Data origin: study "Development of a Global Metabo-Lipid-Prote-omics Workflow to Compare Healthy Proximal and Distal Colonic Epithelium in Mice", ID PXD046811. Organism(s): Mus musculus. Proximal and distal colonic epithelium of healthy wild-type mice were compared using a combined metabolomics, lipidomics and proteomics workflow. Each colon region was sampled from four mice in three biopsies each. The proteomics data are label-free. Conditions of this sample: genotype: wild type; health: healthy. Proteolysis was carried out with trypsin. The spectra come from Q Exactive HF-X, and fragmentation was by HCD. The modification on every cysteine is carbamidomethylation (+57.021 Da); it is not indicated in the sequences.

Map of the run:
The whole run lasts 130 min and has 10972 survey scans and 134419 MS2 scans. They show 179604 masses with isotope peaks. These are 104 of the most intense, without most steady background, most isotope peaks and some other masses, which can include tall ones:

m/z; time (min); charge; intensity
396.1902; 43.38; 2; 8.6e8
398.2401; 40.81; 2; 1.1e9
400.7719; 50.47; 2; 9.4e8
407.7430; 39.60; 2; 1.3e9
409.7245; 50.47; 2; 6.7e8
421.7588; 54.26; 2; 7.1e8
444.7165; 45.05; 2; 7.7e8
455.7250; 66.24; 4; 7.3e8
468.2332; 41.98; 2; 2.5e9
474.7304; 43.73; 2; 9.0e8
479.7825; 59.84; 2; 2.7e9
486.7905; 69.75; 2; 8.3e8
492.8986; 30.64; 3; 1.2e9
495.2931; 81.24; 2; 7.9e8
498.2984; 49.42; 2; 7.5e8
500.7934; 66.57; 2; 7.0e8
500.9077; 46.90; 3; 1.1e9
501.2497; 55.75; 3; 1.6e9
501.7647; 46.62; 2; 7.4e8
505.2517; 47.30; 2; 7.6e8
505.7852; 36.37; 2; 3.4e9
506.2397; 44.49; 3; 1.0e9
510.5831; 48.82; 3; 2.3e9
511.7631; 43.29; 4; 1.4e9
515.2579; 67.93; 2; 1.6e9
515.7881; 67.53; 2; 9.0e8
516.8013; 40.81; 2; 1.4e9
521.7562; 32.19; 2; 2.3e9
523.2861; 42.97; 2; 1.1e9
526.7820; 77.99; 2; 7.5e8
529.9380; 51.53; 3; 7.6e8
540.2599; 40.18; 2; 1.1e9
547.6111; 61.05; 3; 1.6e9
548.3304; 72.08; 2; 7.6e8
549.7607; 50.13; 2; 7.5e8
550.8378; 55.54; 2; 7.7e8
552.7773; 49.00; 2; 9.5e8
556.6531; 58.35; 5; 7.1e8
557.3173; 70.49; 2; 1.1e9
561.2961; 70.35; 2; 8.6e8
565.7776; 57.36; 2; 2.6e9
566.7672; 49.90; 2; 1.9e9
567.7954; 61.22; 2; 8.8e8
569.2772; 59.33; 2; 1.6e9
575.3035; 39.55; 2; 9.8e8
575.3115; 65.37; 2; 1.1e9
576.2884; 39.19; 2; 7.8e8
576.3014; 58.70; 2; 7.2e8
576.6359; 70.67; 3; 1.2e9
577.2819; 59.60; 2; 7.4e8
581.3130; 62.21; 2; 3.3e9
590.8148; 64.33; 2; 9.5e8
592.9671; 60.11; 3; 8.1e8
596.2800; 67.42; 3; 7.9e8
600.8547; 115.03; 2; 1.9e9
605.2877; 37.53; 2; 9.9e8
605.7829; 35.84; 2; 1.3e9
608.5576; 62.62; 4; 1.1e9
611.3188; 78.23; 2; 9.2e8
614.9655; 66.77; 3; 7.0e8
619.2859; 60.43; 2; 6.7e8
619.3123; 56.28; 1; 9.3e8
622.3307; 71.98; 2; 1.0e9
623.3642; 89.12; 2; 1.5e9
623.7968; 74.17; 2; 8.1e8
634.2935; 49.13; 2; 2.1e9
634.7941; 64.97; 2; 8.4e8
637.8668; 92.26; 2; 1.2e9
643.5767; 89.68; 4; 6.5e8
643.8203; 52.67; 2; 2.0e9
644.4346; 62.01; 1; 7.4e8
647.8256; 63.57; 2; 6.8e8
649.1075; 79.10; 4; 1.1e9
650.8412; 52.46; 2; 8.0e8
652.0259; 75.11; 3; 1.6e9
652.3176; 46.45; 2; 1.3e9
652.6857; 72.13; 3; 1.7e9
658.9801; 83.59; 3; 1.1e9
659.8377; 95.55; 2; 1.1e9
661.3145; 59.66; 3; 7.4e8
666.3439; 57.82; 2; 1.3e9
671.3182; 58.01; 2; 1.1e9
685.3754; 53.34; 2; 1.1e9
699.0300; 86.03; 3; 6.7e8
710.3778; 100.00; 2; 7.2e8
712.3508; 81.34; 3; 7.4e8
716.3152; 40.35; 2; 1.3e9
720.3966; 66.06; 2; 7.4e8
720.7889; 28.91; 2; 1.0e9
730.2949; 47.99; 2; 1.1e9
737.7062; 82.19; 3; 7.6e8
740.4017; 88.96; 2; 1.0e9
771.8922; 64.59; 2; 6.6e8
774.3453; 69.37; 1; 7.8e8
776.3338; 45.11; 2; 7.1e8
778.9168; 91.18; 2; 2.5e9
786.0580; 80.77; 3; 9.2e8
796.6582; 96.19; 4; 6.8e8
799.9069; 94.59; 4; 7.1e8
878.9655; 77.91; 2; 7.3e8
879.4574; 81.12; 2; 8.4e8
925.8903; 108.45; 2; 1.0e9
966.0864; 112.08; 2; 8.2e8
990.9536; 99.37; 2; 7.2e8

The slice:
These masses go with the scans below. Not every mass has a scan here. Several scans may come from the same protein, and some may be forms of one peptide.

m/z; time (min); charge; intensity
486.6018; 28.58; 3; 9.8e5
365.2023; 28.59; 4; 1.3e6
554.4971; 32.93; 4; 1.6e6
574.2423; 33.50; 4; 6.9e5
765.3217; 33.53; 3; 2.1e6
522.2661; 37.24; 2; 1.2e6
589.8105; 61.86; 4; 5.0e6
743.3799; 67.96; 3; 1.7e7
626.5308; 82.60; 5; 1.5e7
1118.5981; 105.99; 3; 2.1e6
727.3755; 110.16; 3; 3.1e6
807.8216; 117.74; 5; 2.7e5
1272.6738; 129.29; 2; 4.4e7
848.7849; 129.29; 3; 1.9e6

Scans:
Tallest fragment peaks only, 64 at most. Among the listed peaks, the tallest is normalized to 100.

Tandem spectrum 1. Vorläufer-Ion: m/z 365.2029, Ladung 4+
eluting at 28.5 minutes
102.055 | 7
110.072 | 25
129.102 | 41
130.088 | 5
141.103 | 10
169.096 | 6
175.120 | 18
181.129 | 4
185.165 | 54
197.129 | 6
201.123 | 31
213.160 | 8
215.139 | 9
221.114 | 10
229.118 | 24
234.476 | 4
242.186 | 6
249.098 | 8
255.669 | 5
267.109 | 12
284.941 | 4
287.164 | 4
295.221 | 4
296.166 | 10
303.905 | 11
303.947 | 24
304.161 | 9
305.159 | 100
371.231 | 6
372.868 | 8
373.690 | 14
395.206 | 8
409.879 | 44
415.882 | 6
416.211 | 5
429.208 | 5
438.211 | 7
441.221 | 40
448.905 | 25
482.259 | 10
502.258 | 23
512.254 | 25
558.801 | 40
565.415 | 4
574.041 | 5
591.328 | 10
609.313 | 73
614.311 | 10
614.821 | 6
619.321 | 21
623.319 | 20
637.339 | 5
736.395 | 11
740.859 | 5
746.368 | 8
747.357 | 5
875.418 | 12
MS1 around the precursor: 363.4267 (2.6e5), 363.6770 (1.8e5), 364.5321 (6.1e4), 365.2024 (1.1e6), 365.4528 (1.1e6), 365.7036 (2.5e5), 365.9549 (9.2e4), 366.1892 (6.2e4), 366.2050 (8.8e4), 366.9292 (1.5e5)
Best candidate: LVELKEHPAHER
Posterior probability: 99%
Runners-up: nothing close
Source protein: Coatomer subunit beta (Copb1, Q9JIF7)
Matched peaks: 102.055 immonium E, 110.072 immonium H, 141.103 int PA-CO, 169.096 int PA, 175.120 y1, 185.165 a2, 201.123 int VE-CO, 213.160 b2, 221.114 y3²⁺, 229.118 int VE, 242.186 int LK, 249.098 int EH-H2O, 267.109 int EH, 304.161 y2, 305.159 y5²⁺, 371.231 int ELK, 372.868 y9³⁺, 373.690 y6²⁺, 395.206 int KEH, 415.882 y10³⁺, 429.208 y7-H2O²⁺, 438.211 y7²⁺, 441.221 y3, 448.905 y11³⁺, 502.258 y8²⁺, 512.254 y4, 558.801 y9²⁺, 609.313 y5, 614.311 y10-H2O²⁺, 623.319 y10²⁺, 746.368 y6, 875.418 y7

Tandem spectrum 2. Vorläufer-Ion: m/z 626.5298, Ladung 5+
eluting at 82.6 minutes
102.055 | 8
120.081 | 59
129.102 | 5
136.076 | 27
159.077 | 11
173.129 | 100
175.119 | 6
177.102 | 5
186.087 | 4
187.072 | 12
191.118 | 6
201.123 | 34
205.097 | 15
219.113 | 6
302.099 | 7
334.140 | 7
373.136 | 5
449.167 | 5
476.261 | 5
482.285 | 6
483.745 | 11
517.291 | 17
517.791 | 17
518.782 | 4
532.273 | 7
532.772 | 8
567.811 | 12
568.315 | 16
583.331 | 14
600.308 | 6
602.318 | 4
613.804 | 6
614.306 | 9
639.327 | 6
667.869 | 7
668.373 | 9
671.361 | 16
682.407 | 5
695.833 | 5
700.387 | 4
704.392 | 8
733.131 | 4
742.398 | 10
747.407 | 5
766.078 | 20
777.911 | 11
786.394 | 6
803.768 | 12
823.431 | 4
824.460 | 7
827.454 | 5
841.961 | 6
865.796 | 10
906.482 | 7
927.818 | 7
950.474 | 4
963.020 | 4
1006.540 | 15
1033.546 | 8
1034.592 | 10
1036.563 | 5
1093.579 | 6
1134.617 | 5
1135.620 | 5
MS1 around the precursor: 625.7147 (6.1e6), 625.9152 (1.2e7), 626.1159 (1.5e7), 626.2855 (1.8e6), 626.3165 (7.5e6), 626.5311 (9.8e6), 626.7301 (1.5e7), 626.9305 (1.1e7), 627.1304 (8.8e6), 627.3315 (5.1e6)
Best candidate: SIFGEDALANVSIEKPVHQGPDAAVTGHIR
Posterior probability: 99%
Runners-up: nothing close
Source protein: Coatomer subunit beta (Copb1, Q9JIF7)
Matched peaks: 102.055 immonium E, 120.081 immonium F, 159.077 int TG, 173.129 a2, 175.119 y1, 177.102 int FG-CO, 186.087 int AN, 187.072 int GE, 201.123 b2, 205.097 int FG, 302.099 int GED, 334.140 int FGE, 373.136 int GEDA, 449.167 int FGED, 482.285 y4, 518.782 y10²⁺, 583.331 y5, 602.318 y12-H2O²⁺, 671.361 y19³⁺, 682.407 y6, 704.392 y20³⁺, 742.398 y21³⁺, 766.078 y22³⁺, 777.911 y15²⁺, 803.768 y23³⁺, 827.454 y24³⁺, 841.961 y16²⁺, 865.796 y25³⁺, 906.482 y17²⁺, 927.818 y27³⁺, 963.020 y18²⁺, 1006.540 y19²⁺, 1036.563 y10, 1093.579 y11

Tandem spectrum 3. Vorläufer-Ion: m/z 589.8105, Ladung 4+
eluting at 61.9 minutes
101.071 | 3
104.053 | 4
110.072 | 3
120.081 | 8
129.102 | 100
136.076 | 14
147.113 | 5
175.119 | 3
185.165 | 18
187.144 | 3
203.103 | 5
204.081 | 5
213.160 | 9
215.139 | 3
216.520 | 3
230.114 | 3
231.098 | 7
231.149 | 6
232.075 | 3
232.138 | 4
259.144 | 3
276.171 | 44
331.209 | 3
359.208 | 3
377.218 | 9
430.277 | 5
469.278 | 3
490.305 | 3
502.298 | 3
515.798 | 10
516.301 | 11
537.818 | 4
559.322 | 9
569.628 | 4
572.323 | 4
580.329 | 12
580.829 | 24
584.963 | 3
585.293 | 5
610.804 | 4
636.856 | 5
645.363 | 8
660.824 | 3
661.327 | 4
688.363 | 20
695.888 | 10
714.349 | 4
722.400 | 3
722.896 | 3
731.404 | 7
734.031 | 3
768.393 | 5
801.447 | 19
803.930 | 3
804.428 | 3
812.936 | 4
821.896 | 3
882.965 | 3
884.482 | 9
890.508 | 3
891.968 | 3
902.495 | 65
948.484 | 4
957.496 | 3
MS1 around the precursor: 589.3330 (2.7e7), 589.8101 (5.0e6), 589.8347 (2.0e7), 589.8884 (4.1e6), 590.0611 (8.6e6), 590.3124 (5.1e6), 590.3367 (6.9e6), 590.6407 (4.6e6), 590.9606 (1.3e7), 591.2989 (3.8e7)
Best candidate: LVTEMGTYATQSALSSSRPTKK
Posterior probability: 99%
Runners-up: nothing close
Source protein: Coatomer subunit beta (Copb1, Q9JIF7)
Matched peaks: 101.071 immonium Q, 104.053 immonium M, 129.102 y1-H2O, 136.076 immonium Y, 147.113 y1, 185.165 a2, 213.160 b2, 502.298 y9²⁺, 537.818 y10²⁺, 572.323 y11-H2O²⁺, 636.856 y12-NH3²⁺, 645.363 y12²⁺, 695.888 y13²⁺, 714.349 b7-H2O, 722.400 y14-H2O²⁺, 722.896 y14-NH3²⁺, 731.404 y14²⁺, 803.930 y15-H2O²⁺, 804.428 y15-NH3²⁺, 812.936 y15²⁺, 882.965 y17-H2O²⁺, 890.508 y8, 891.968 y17²⁺, 948.484 y18-H2O²⁺, 957.496 y18²⁺
Likely also present: FKTIEEVVGR [z=2] - 175.119 y1, 232.138 y2, 276.171 b2, 331.209 y3, 377.218 b3, 430.277 y4, 490.305 b4, 559.322 y5, 688.363 y6, 801.447 y7, 902.495 y8

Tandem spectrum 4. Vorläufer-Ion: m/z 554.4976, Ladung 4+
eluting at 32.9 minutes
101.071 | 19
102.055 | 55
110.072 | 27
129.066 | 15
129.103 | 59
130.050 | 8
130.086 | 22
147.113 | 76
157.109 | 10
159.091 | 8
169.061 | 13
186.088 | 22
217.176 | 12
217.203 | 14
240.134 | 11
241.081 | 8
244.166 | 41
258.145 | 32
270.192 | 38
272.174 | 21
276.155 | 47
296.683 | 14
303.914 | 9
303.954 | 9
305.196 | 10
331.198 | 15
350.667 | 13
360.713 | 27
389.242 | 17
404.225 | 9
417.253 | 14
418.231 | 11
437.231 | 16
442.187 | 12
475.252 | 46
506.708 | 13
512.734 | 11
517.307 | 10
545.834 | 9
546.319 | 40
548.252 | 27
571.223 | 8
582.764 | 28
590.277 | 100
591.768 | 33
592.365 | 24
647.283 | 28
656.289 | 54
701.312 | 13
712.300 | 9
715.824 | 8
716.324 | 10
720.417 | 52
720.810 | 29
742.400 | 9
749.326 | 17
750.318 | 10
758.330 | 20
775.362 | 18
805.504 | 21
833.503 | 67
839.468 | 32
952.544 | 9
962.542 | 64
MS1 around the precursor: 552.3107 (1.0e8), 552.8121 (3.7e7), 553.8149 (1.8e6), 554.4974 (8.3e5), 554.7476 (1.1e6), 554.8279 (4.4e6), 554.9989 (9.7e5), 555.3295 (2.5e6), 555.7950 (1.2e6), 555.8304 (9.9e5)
Best candidate: WLHSGRGDDASEEGQN[Deamidated]GSSPK
Posterior probability: 99%
Runners-up: nothing close
Source protein: Alpha-adducin (Add1, Q9QYC0)
Matched peaks: 101.071 immonium Q, 102.055 immonium E, 110.072 immonium H, 129.103 y1-H2O, 130.086 y1-NH3, 147.113 y1, 159.091 immonium W, 186.088 int GQ, 244.166 y2, 272.174 a2, 331.198 y3, 350.667 y7-H2O²⁺, 418.231 y4, 437.231 b3, 475.252 y5, 512.734 b9²⁺, 548.252 b10²⁺, 582.764 b11-H2O²⁺, 590.277 y6, 591.768 b11²⁺, 647.283 b12-H2O²⁺, 656.289 b12²⁺, 701.312 y7-NH3, 712.300 b13-NH3²⁺, 720.810 b13²⁺, 749.326 b14²⁺, 758.330 y8-NH3, 775.362 y8

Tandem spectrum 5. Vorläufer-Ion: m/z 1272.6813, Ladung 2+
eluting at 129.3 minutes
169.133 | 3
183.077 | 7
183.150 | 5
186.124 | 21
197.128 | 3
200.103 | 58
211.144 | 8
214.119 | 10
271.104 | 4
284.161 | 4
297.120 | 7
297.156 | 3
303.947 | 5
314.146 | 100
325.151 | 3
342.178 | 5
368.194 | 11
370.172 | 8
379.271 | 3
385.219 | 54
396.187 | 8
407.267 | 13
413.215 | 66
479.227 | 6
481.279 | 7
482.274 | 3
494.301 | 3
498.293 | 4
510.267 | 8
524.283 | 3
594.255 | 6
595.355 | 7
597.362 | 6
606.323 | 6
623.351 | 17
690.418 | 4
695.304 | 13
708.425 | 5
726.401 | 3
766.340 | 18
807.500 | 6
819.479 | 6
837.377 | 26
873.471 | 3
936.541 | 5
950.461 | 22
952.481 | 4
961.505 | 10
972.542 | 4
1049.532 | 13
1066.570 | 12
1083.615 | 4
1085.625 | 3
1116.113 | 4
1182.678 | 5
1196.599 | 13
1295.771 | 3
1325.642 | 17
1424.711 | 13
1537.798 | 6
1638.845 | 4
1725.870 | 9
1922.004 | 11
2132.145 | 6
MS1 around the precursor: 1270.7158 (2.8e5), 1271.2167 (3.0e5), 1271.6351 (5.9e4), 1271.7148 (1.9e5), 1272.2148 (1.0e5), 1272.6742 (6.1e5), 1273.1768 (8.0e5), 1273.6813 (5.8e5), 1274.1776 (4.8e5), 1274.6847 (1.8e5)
Best candidate: AQNVPLPVSTLVEFVIAATDCTAK
Posterior probability: 90%
Runners-up: nothing close
Source protein: Alpha-2-HS-glycoprotein (Ahsg, P29699)
Matched peaks: 169.133 int VP-CO, 183.077 b2-NH3, 183.150 int PL-CO, 186.124 int NV-CO, 197.128 int VP, 200.103 b2, 211.144 int PL, 214.119 int NV, 284.161 int PVS, 297.120 b3-NH3, 314.146 b3, 342.178 int QNV, 385.219 a4, 396.187 b4-NH3, 407.267 int VPLP, 413.215 b4, 479.227 y4, 482.274 a5, 494.301 int PLPVS, 498.293 int PVSTL, 510.267 b5, 594.255 y5, 595.355 a6, 597.362 int PVSTLV, 606.323 b6-NH3, 623.351 b6, 695.304 y6, 766.340 y7, 819.479 b8, 837.377 y8, 950.461 y9, 961.505 y18²⁺, 1049.532 y10, 1066.570 y20²⁺, 1116.113 y21²⁺, 1196.599 y11, 1325.642 y12, 1424.711 y13, 1537.798 y14, 1638.845 y15, 1725.870 y16, 1922.004 y18, 2132.145 y20

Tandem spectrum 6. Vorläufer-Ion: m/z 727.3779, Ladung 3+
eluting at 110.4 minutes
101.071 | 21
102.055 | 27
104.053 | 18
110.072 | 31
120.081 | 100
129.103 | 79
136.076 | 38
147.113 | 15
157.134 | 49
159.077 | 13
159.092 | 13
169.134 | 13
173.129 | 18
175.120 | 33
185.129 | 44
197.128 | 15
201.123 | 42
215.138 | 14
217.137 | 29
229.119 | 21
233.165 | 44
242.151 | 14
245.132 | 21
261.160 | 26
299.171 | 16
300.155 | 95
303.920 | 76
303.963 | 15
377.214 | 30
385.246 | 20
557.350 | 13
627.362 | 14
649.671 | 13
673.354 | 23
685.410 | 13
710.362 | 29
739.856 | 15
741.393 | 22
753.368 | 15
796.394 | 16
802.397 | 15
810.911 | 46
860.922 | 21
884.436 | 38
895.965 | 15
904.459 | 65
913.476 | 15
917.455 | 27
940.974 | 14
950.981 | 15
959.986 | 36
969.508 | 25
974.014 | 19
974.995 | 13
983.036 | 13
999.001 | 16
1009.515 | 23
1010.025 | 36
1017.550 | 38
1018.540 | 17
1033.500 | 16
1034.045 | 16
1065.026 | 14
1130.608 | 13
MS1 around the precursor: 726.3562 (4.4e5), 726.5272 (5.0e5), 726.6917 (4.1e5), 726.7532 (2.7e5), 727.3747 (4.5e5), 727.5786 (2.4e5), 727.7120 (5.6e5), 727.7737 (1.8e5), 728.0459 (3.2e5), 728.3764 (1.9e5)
Best candidate: LADLFGW[Dioxidation]SQLIYNHITTR
Posterior probability: 85%
Runners-up: something unlisted [15%]
Source protein: Alpha-adducin (Add1, Q9QYC0)
Matched peaks: 101.071 immonium Q, 110.072 immonium H, 120.081 immonium F, 136.076 immonium Y, 157.134 a2, 159.092 immonium W, 175.120 y1, 185.129 b2, 197.128 int IT-H2O, 201.123 int DL-CO, 215.138 int IT, 229.119 int DL, 233.165 int LF-CO, 242.151 int QL, 261.160 int LF, 300.155 b3, 377.214 y3, 627.362 y5, 673.354 y11²⁺, 741.393 y6, 802.397 y13-NH3²⁺, 810.911 y13²⁺, 884.436 y14²⁺, 904.459 y7, 940.974 y15²⁺, 1017.550 y8

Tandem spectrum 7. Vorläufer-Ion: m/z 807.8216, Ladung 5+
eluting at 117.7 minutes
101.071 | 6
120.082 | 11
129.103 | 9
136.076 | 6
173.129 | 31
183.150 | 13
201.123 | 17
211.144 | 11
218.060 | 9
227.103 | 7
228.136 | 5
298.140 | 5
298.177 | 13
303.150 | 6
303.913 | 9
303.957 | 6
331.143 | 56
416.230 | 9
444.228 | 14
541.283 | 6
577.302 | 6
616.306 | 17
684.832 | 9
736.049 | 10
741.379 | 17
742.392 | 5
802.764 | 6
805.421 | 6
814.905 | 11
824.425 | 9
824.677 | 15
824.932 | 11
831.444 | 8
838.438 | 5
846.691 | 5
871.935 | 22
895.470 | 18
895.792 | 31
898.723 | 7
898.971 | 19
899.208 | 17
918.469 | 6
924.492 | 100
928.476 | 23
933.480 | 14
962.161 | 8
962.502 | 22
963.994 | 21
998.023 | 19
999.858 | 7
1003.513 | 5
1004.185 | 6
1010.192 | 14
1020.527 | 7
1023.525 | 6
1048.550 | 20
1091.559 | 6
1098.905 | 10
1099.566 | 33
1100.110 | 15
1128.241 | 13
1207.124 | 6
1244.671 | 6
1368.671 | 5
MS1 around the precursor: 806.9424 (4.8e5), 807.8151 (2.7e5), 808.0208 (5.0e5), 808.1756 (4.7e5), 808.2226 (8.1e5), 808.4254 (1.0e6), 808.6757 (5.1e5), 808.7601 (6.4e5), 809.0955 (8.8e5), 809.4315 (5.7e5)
Best candidate: CGLLPISPEALSLGDVAYHDYHGILVDEEEKILIQK
Posterior probability: 90%
Runners-up: nothing close
Source protein: Alpha-adducin (Add1, Q9QYC0)
Matched peaks: 101.071 immonium Q, 129.103 y1-H2O, 136.076 immonium Y, 218.060 b2, 303.150 a3, 331.143 b3, 416.230 a4, 444.228 b4, 541.283 b5, 838.438 b8, 895.470 y23³⁺, 962.161 y25³⁺, 962.502 y25³⁺ M+1, 999.858 y26³⁺, 1020.527 b10-H2O, 1023.525 y27³⁺, 1098.905 y29³⁺, 1207.124 y20²⁺, 1244.671 y10

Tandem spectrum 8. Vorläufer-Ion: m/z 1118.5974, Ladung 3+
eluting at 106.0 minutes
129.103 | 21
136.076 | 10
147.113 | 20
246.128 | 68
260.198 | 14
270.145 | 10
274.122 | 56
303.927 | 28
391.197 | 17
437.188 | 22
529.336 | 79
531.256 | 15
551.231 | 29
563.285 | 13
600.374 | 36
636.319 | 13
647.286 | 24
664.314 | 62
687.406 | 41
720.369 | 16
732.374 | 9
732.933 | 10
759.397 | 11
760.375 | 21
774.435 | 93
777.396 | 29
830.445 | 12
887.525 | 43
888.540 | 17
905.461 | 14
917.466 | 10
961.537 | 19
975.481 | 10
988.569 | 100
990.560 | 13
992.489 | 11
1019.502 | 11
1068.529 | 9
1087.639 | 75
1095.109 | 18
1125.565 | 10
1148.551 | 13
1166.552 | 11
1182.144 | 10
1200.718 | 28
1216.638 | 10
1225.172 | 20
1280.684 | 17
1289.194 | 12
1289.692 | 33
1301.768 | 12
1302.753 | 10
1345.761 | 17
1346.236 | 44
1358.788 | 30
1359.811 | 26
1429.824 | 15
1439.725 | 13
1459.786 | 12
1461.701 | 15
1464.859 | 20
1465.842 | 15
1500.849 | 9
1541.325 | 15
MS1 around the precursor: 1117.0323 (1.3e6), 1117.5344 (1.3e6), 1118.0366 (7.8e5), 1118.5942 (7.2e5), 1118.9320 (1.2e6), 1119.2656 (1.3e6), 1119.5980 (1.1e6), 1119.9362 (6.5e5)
Best candidate: CIYNLLQSSSPAVKYEAAGTLVTLSSAPTAIK
Posterior probability: 99%
Runners-up: nothing close
Source protein: Coatomer subunit beta (Copb1, Q9JIF7)
Matched peaks: 129.103 y1-H2O, 136.076 immonium Y, 147.113 y1, 246.128 a2, 260.198 y2, 270.145 int APT, 274.122 b2, 391.197 int IYN, 437.188 b3, 529.336 y5, 551.231 b4, 600.374 y6, 636.319 a5, 647.286 b5-NH3, 664.314 b5, 687.406 y7, 759.397 b6-H2O, 760.375 b6-NH3, 774.435 y8, 777.396 b6, 887.525 y9, 905.461 b7, 988.569 y10, 992.489 b8, 1068.529 b20-H2O²⁺, 1087.639 y11, 1125.565 b21-NH3²⁺, 1148.551 b10-H2O, 1166.552 b10, 1200.718 y12, 1216.638 y25-NH3²⁺, 1225.172 y25²⁺, 1280.684 y26-NH3²⁺, 1289.194 y26²⁺, 1289.692 y26²⁺ M+1, 1301.768 y13, 1358.788 y14, 1429.824 y15, 1500.849 y16

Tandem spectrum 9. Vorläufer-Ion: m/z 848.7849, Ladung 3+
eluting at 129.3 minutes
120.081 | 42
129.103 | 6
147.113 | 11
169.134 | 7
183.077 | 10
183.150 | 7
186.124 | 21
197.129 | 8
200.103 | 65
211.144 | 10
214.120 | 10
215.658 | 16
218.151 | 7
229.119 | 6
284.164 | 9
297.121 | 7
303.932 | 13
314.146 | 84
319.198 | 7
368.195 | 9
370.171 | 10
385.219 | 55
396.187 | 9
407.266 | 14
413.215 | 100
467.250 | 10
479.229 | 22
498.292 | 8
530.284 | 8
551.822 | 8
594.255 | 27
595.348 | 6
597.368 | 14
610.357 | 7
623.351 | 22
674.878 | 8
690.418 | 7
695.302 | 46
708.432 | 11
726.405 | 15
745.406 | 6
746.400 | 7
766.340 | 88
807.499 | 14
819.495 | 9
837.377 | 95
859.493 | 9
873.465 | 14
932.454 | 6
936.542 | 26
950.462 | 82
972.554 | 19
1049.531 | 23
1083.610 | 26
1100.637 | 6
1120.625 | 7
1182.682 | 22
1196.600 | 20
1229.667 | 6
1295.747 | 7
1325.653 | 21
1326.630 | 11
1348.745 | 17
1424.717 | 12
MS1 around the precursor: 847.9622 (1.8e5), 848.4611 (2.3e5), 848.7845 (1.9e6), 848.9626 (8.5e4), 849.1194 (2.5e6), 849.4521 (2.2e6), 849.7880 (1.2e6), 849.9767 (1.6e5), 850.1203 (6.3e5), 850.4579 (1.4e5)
The same neutral mass as scan 5, at another charge and at about the same time. The peaks in common include scan 5's y6, y7, y8, y9, y10, y11, y12 and y13.
Best candidate: AQNVPLPVSTLVEFVIAATDCTAK
Posterior probability: 99%
Runners-up: nothing close
Source protein: Alpha-2-HS-glycoprotein (Ahsg, P29699)
Matched peaks: 120.081 immonium F, 129.103 y1-H2O, 147.113 y1, 169.134 int VP-CO, 183.077 b2-NH3, 183.150 int PL-CO, 186.124 int NV-CO, 197.129 int VP, 200.103 b2, 211.144 int PL, 214.120 int NV, 218.151 y2, 229.119 int VE, 297.121 b3-NH3, 314.146 b3, 319.198 y3, 385.219 a4, 396.187 b4-NH3, 407.266 int VPLP, 413.215 b4, 479.229 y4, 498.292 int PVSTL, 594.255 y5, 595.348 int PLPVST, 623.351 b6, 695.302 y6, 766.340 y7, 837.377 y8, 932.454 y9-H2O, 950.462 y9, 1049.531 y10, 1196.600 y11, 1325.653 y12, 1348.745 b13, 1424.717 y13

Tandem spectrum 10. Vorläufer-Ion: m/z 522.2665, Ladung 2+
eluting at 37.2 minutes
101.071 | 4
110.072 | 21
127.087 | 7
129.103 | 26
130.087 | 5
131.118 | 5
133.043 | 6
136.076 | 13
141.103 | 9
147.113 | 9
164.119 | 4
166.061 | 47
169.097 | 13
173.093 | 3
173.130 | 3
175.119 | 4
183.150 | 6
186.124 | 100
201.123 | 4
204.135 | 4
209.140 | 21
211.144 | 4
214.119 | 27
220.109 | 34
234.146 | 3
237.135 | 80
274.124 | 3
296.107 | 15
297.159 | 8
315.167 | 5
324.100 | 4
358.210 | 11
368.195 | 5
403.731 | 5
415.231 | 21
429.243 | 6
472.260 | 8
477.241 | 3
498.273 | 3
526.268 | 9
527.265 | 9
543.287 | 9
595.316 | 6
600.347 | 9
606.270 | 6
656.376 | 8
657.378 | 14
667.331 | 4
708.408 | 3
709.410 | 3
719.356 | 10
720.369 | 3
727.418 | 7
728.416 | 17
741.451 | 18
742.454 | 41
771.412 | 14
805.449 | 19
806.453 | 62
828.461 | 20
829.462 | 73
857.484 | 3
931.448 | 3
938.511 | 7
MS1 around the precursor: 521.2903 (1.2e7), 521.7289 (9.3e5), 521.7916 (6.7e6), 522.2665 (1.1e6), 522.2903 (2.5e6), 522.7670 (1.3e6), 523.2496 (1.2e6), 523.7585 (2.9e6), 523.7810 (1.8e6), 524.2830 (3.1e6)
Best candidate: no reliable match
Several fragments fit a peptide of similar m/z: NVTAIQGPGGK [z=2] - 147.113 y1, 204.135 y2, 214.119 b2, 315.167 b3, 358.210 y4, 415.231 y5, 543.287 y6, 656.376 y7, 828.461 y9

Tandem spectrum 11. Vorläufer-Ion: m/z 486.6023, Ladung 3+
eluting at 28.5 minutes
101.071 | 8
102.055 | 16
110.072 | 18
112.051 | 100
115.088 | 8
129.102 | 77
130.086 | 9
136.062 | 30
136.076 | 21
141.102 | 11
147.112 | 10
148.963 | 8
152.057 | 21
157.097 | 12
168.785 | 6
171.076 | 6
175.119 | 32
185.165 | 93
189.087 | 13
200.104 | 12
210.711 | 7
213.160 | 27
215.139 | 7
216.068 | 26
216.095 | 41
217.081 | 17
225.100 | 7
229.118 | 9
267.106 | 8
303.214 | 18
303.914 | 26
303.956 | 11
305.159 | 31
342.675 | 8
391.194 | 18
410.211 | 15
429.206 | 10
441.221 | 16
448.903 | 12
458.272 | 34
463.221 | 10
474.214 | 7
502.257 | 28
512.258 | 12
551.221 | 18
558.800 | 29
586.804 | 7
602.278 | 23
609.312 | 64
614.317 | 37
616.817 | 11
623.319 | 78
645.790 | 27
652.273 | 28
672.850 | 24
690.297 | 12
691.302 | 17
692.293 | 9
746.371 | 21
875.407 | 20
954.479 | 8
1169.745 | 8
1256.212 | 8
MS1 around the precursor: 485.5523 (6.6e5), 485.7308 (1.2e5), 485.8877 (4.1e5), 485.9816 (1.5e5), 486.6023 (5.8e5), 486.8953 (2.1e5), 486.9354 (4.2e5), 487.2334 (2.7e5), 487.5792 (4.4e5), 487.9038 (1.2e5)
Same neutral mass as scan 1, at another charge and at about the same time. The peaks in common include scan 1's y5, y5²⁺, y6, y7, y8²⁺, y9²⁺, y10²⁺ and y11³⁺.
Best candidate: LVELKEHPAHER
Posterior probability: 99%
Runners-up: nothing close
Source protein: Coatomer subunit beta (Copb1, Q9JIF7)
Matched peaks: 102.055 immonium E, 110.072 immonium H, 175.119 y1, 185.165 a2, 213.160 b2, 305.159 y5²⁺, 429.206 y7-H2O²⁺, 441.221 y3, 448.903 y11³⁺, 502.257 y8²⁺, 512.258 y4, 558.800 y9²⁺, 609.312 y5, 614.317 y10-H2O²⁺, 623.319 y10²⁺, 672.850 y11²⁺, 746.371 y6, 875.407 y7
Likely also present: TDKDTEITCSER [z=3] - 217.081 b2, 391.194 y3, 551.221 y4, 652.273 y5, 690.297 b6

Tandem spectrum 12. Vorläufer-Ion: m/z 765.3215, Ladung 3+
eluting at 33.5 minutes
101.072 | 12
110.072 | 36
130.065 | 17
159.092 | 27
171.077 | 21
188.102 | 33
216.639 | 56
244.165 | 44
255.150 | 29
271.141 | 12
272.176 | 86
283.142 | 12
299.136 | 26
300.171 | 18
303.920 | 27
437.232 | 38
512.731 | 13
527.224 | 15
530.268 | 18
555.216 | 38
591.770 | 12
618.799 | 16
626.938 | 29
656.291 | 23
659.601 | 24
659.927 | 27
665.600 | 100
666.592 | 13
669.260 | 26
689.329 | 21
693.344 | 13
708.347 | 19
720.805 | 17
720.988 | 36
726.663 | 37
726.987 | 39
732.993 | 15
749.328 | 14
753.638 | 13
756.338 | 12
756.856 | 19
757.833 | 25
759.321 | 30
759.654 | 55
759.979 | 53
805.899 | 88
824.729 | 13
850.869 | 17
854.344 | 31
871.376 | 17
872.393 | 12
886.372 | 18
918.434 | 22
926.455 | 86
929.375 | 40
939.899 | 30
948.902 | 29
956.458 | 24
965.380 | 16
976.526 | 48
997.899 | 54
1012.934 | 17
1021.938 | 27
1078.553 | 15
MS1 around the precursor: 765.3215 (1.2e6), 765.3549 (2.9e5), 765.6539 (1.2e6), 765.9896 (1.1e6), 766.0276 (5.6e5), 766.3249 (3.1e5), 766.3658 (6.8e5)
Relative to scan 4, this peptide measures about 78.98 Da heavier. Shared peaks include scan 4's b3, b9²⁺, b11²⁺, b12²⁺, b13²⁺, b14²⁺ and y2. Moved by the same mass: scan 4's y6 to 669.260, y8 to 854.344.
Best candidate: WLHSGRGDDASEEGQNGSS[Phospho]PK
Posterior probability: 85%
Runners-up: WLHSGRGDDASEEGQNGS[Phospho]SPK [10%]
Source protein: Alpha-adducin (Add1, Q9QYC0)
Matched peaks for the leading candidate: 101.072 immonium Q, 110.072 immonium H, 159.092 immonium W, 244.165 y2, 272.176 a2, 300.171 b2, 437.232 b3, 512.731 b9²⁺, 555.216 y5, 591.770 b11²⁺, 656.291 b12²⁺, 665.600 y19³⁺, 669.260 y6, 720.805 b13²⁺, 749.328 b14²⁺, 759.321 prec-H2O³⁺, 759.654 prec-NH3³⁺, 854.344 y8, 929.375 y18²⁺, 948.902 y19-H3PO4²⁺, 965.380 y9-H2O, 997.899 y19²⁺

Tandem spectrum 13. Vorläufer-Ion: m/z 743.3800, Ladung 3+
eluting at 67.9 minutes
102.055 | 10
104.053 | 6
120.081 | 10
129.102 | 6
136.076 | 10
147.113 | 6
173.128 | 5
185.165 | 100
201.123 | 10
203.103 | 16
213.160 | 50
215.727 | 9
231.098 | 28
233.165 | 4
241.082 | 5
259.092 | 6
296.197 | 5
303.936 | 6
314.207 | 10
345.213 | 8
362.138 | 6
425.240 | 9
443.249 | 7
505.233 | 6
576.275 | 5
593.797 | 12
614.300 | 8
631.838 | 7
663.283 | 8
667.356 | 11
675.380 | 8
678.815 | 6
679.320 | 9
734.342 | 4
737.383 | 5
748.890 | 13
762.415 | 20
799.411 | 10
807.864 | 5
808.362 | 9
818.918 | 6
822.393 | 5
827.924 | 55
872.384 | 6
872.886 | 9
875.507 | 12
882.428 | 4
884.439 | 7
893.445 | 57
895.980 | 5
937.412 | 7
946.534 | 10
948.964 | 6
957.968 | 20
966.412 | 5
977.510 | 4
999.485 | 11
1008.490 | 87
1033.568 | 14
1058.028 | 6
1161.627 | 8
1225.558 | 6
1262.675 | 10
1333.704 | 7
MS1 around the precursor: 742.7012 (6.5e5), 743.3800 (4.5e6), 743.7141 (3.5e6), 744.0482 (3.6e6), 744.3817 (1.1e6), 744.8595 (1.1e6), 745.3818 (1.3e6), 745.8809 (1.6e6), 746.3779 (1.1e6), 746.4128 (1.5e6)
Relative to scan 3, the neutral mass is about 128.09 Da lighter. Shared peaks include scan 3's b2 and y1. Moved by the same mass, divided by the ion's charge: that scan's y8 to 762.415 (y7 here), y13²⁺ to 631.838 (y12²⁺ here), y14²⁺ to 667.356 (y13²⁺ here), y15²⁺ to 748.890 (y14²⁺ here), y17²⁺ to 827.924 (y16²⁺ here).
Best candidate: LVTEMGTYATQSALSSSRPTK
Posterior probability: 99%
Runners-up: nothing close
Source protein: Coatomer subunit beta (Copb1, Q9JIF7)
Matched peaks: 102.055 immonium E, 104.053 immonium M, 129.102 y1-H2O, 136.076 immonium Y, 147.113 y1, 173.128 int VT-CO, 185.165 a2, 201.123 int VT, 203.103 int TE-CO, 213.160 b2, 231.098 int TE, 296.197 b3-H2O, 314.207 b3, 345.213 y3, 362.138 int TEM, 425.240 b4-H2O, 443.249 b4, 631.838 y12²⁺, 667.356 y13²⁺, 675.380 y6, 737.383 prec-H2O³⁺, 748.890 y14²⁺, 762.415 y7, 799.411 y15²⁺, 818.918 y16-H2O²⁺, 827.924 y16²⁺, 875.507 y8, 884.439 y17-H2O²⁺, 893.445 y17²⁺, 946.534 y9, 948.964 y18-H2O²⁺, 957.968 y18²⁺, 999.485 y19-H2O²⁺, 1008.490 y19²⁺, 1033.568 y10, 1058.028 y20²⁺, 1161.627 y11, 1262.675 y12, 1333.704 y13

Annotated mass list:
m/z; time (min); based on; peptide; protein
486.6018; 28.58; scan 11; LVELKEHPAHER; Copb1
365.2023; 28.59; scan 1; LVELKEHPAHER; Copb1
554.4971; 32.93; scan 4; WLHSGRGDDASEEGQN[Deamidated]GSSPK; Add1
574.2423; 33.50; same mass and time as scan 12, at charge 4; WLHSGRGDDASEEGQNGSS[Phospho]PK (site uncertain); Add1
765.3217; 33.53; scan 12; WLHSGRGDDASEEGQNGSS[Phospho]PK (site uncertain); Add1
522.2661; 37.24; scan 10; unknown; -
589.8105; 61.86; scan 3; LVTEMGTYATQSALSSSRPTKK; Copb1
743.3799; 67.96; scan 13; LVTEMGTYATQSALSSSRPTK; Copb1
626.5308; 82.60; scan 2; SIFGEDALANVSIEKPVHQGPDAAVTGHIR; Copb1
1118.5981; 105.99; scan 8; CIYNLLQSSSPAVKYEAAGTLVTLSSAPTAIK; Copb1
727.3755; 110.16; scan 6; LADLFGW[Dioxidation]SQLIYNHITTR; Add1
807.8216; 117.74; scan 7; CGLLPISPEALSLGDVAYHDYHGILVDEEEKILIQK; Add1
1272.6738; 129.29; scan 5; AQNVPLPVSTLVEFVIAATDCTAK; Ahsg
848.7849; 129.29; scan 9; AQNVPLPVSTLVEFVIAATDCTAK; Ahsg

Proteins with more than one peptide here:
- Scans 1, 2, 3, 8, 11 and 13: 5 peptides of Coatomer subunit beta (Copb1, Q9JIF7). These scans cover residues 248-279, 305-316, 514-535 and 899-928 of its 953 residues.
- Scans 4, 6, 7 and 12: 3 peptides of Alpha-adducin (Add1, Q9QYC0). These scans cover residues 155-172, 253-288 and 447-467 of its 735 residues.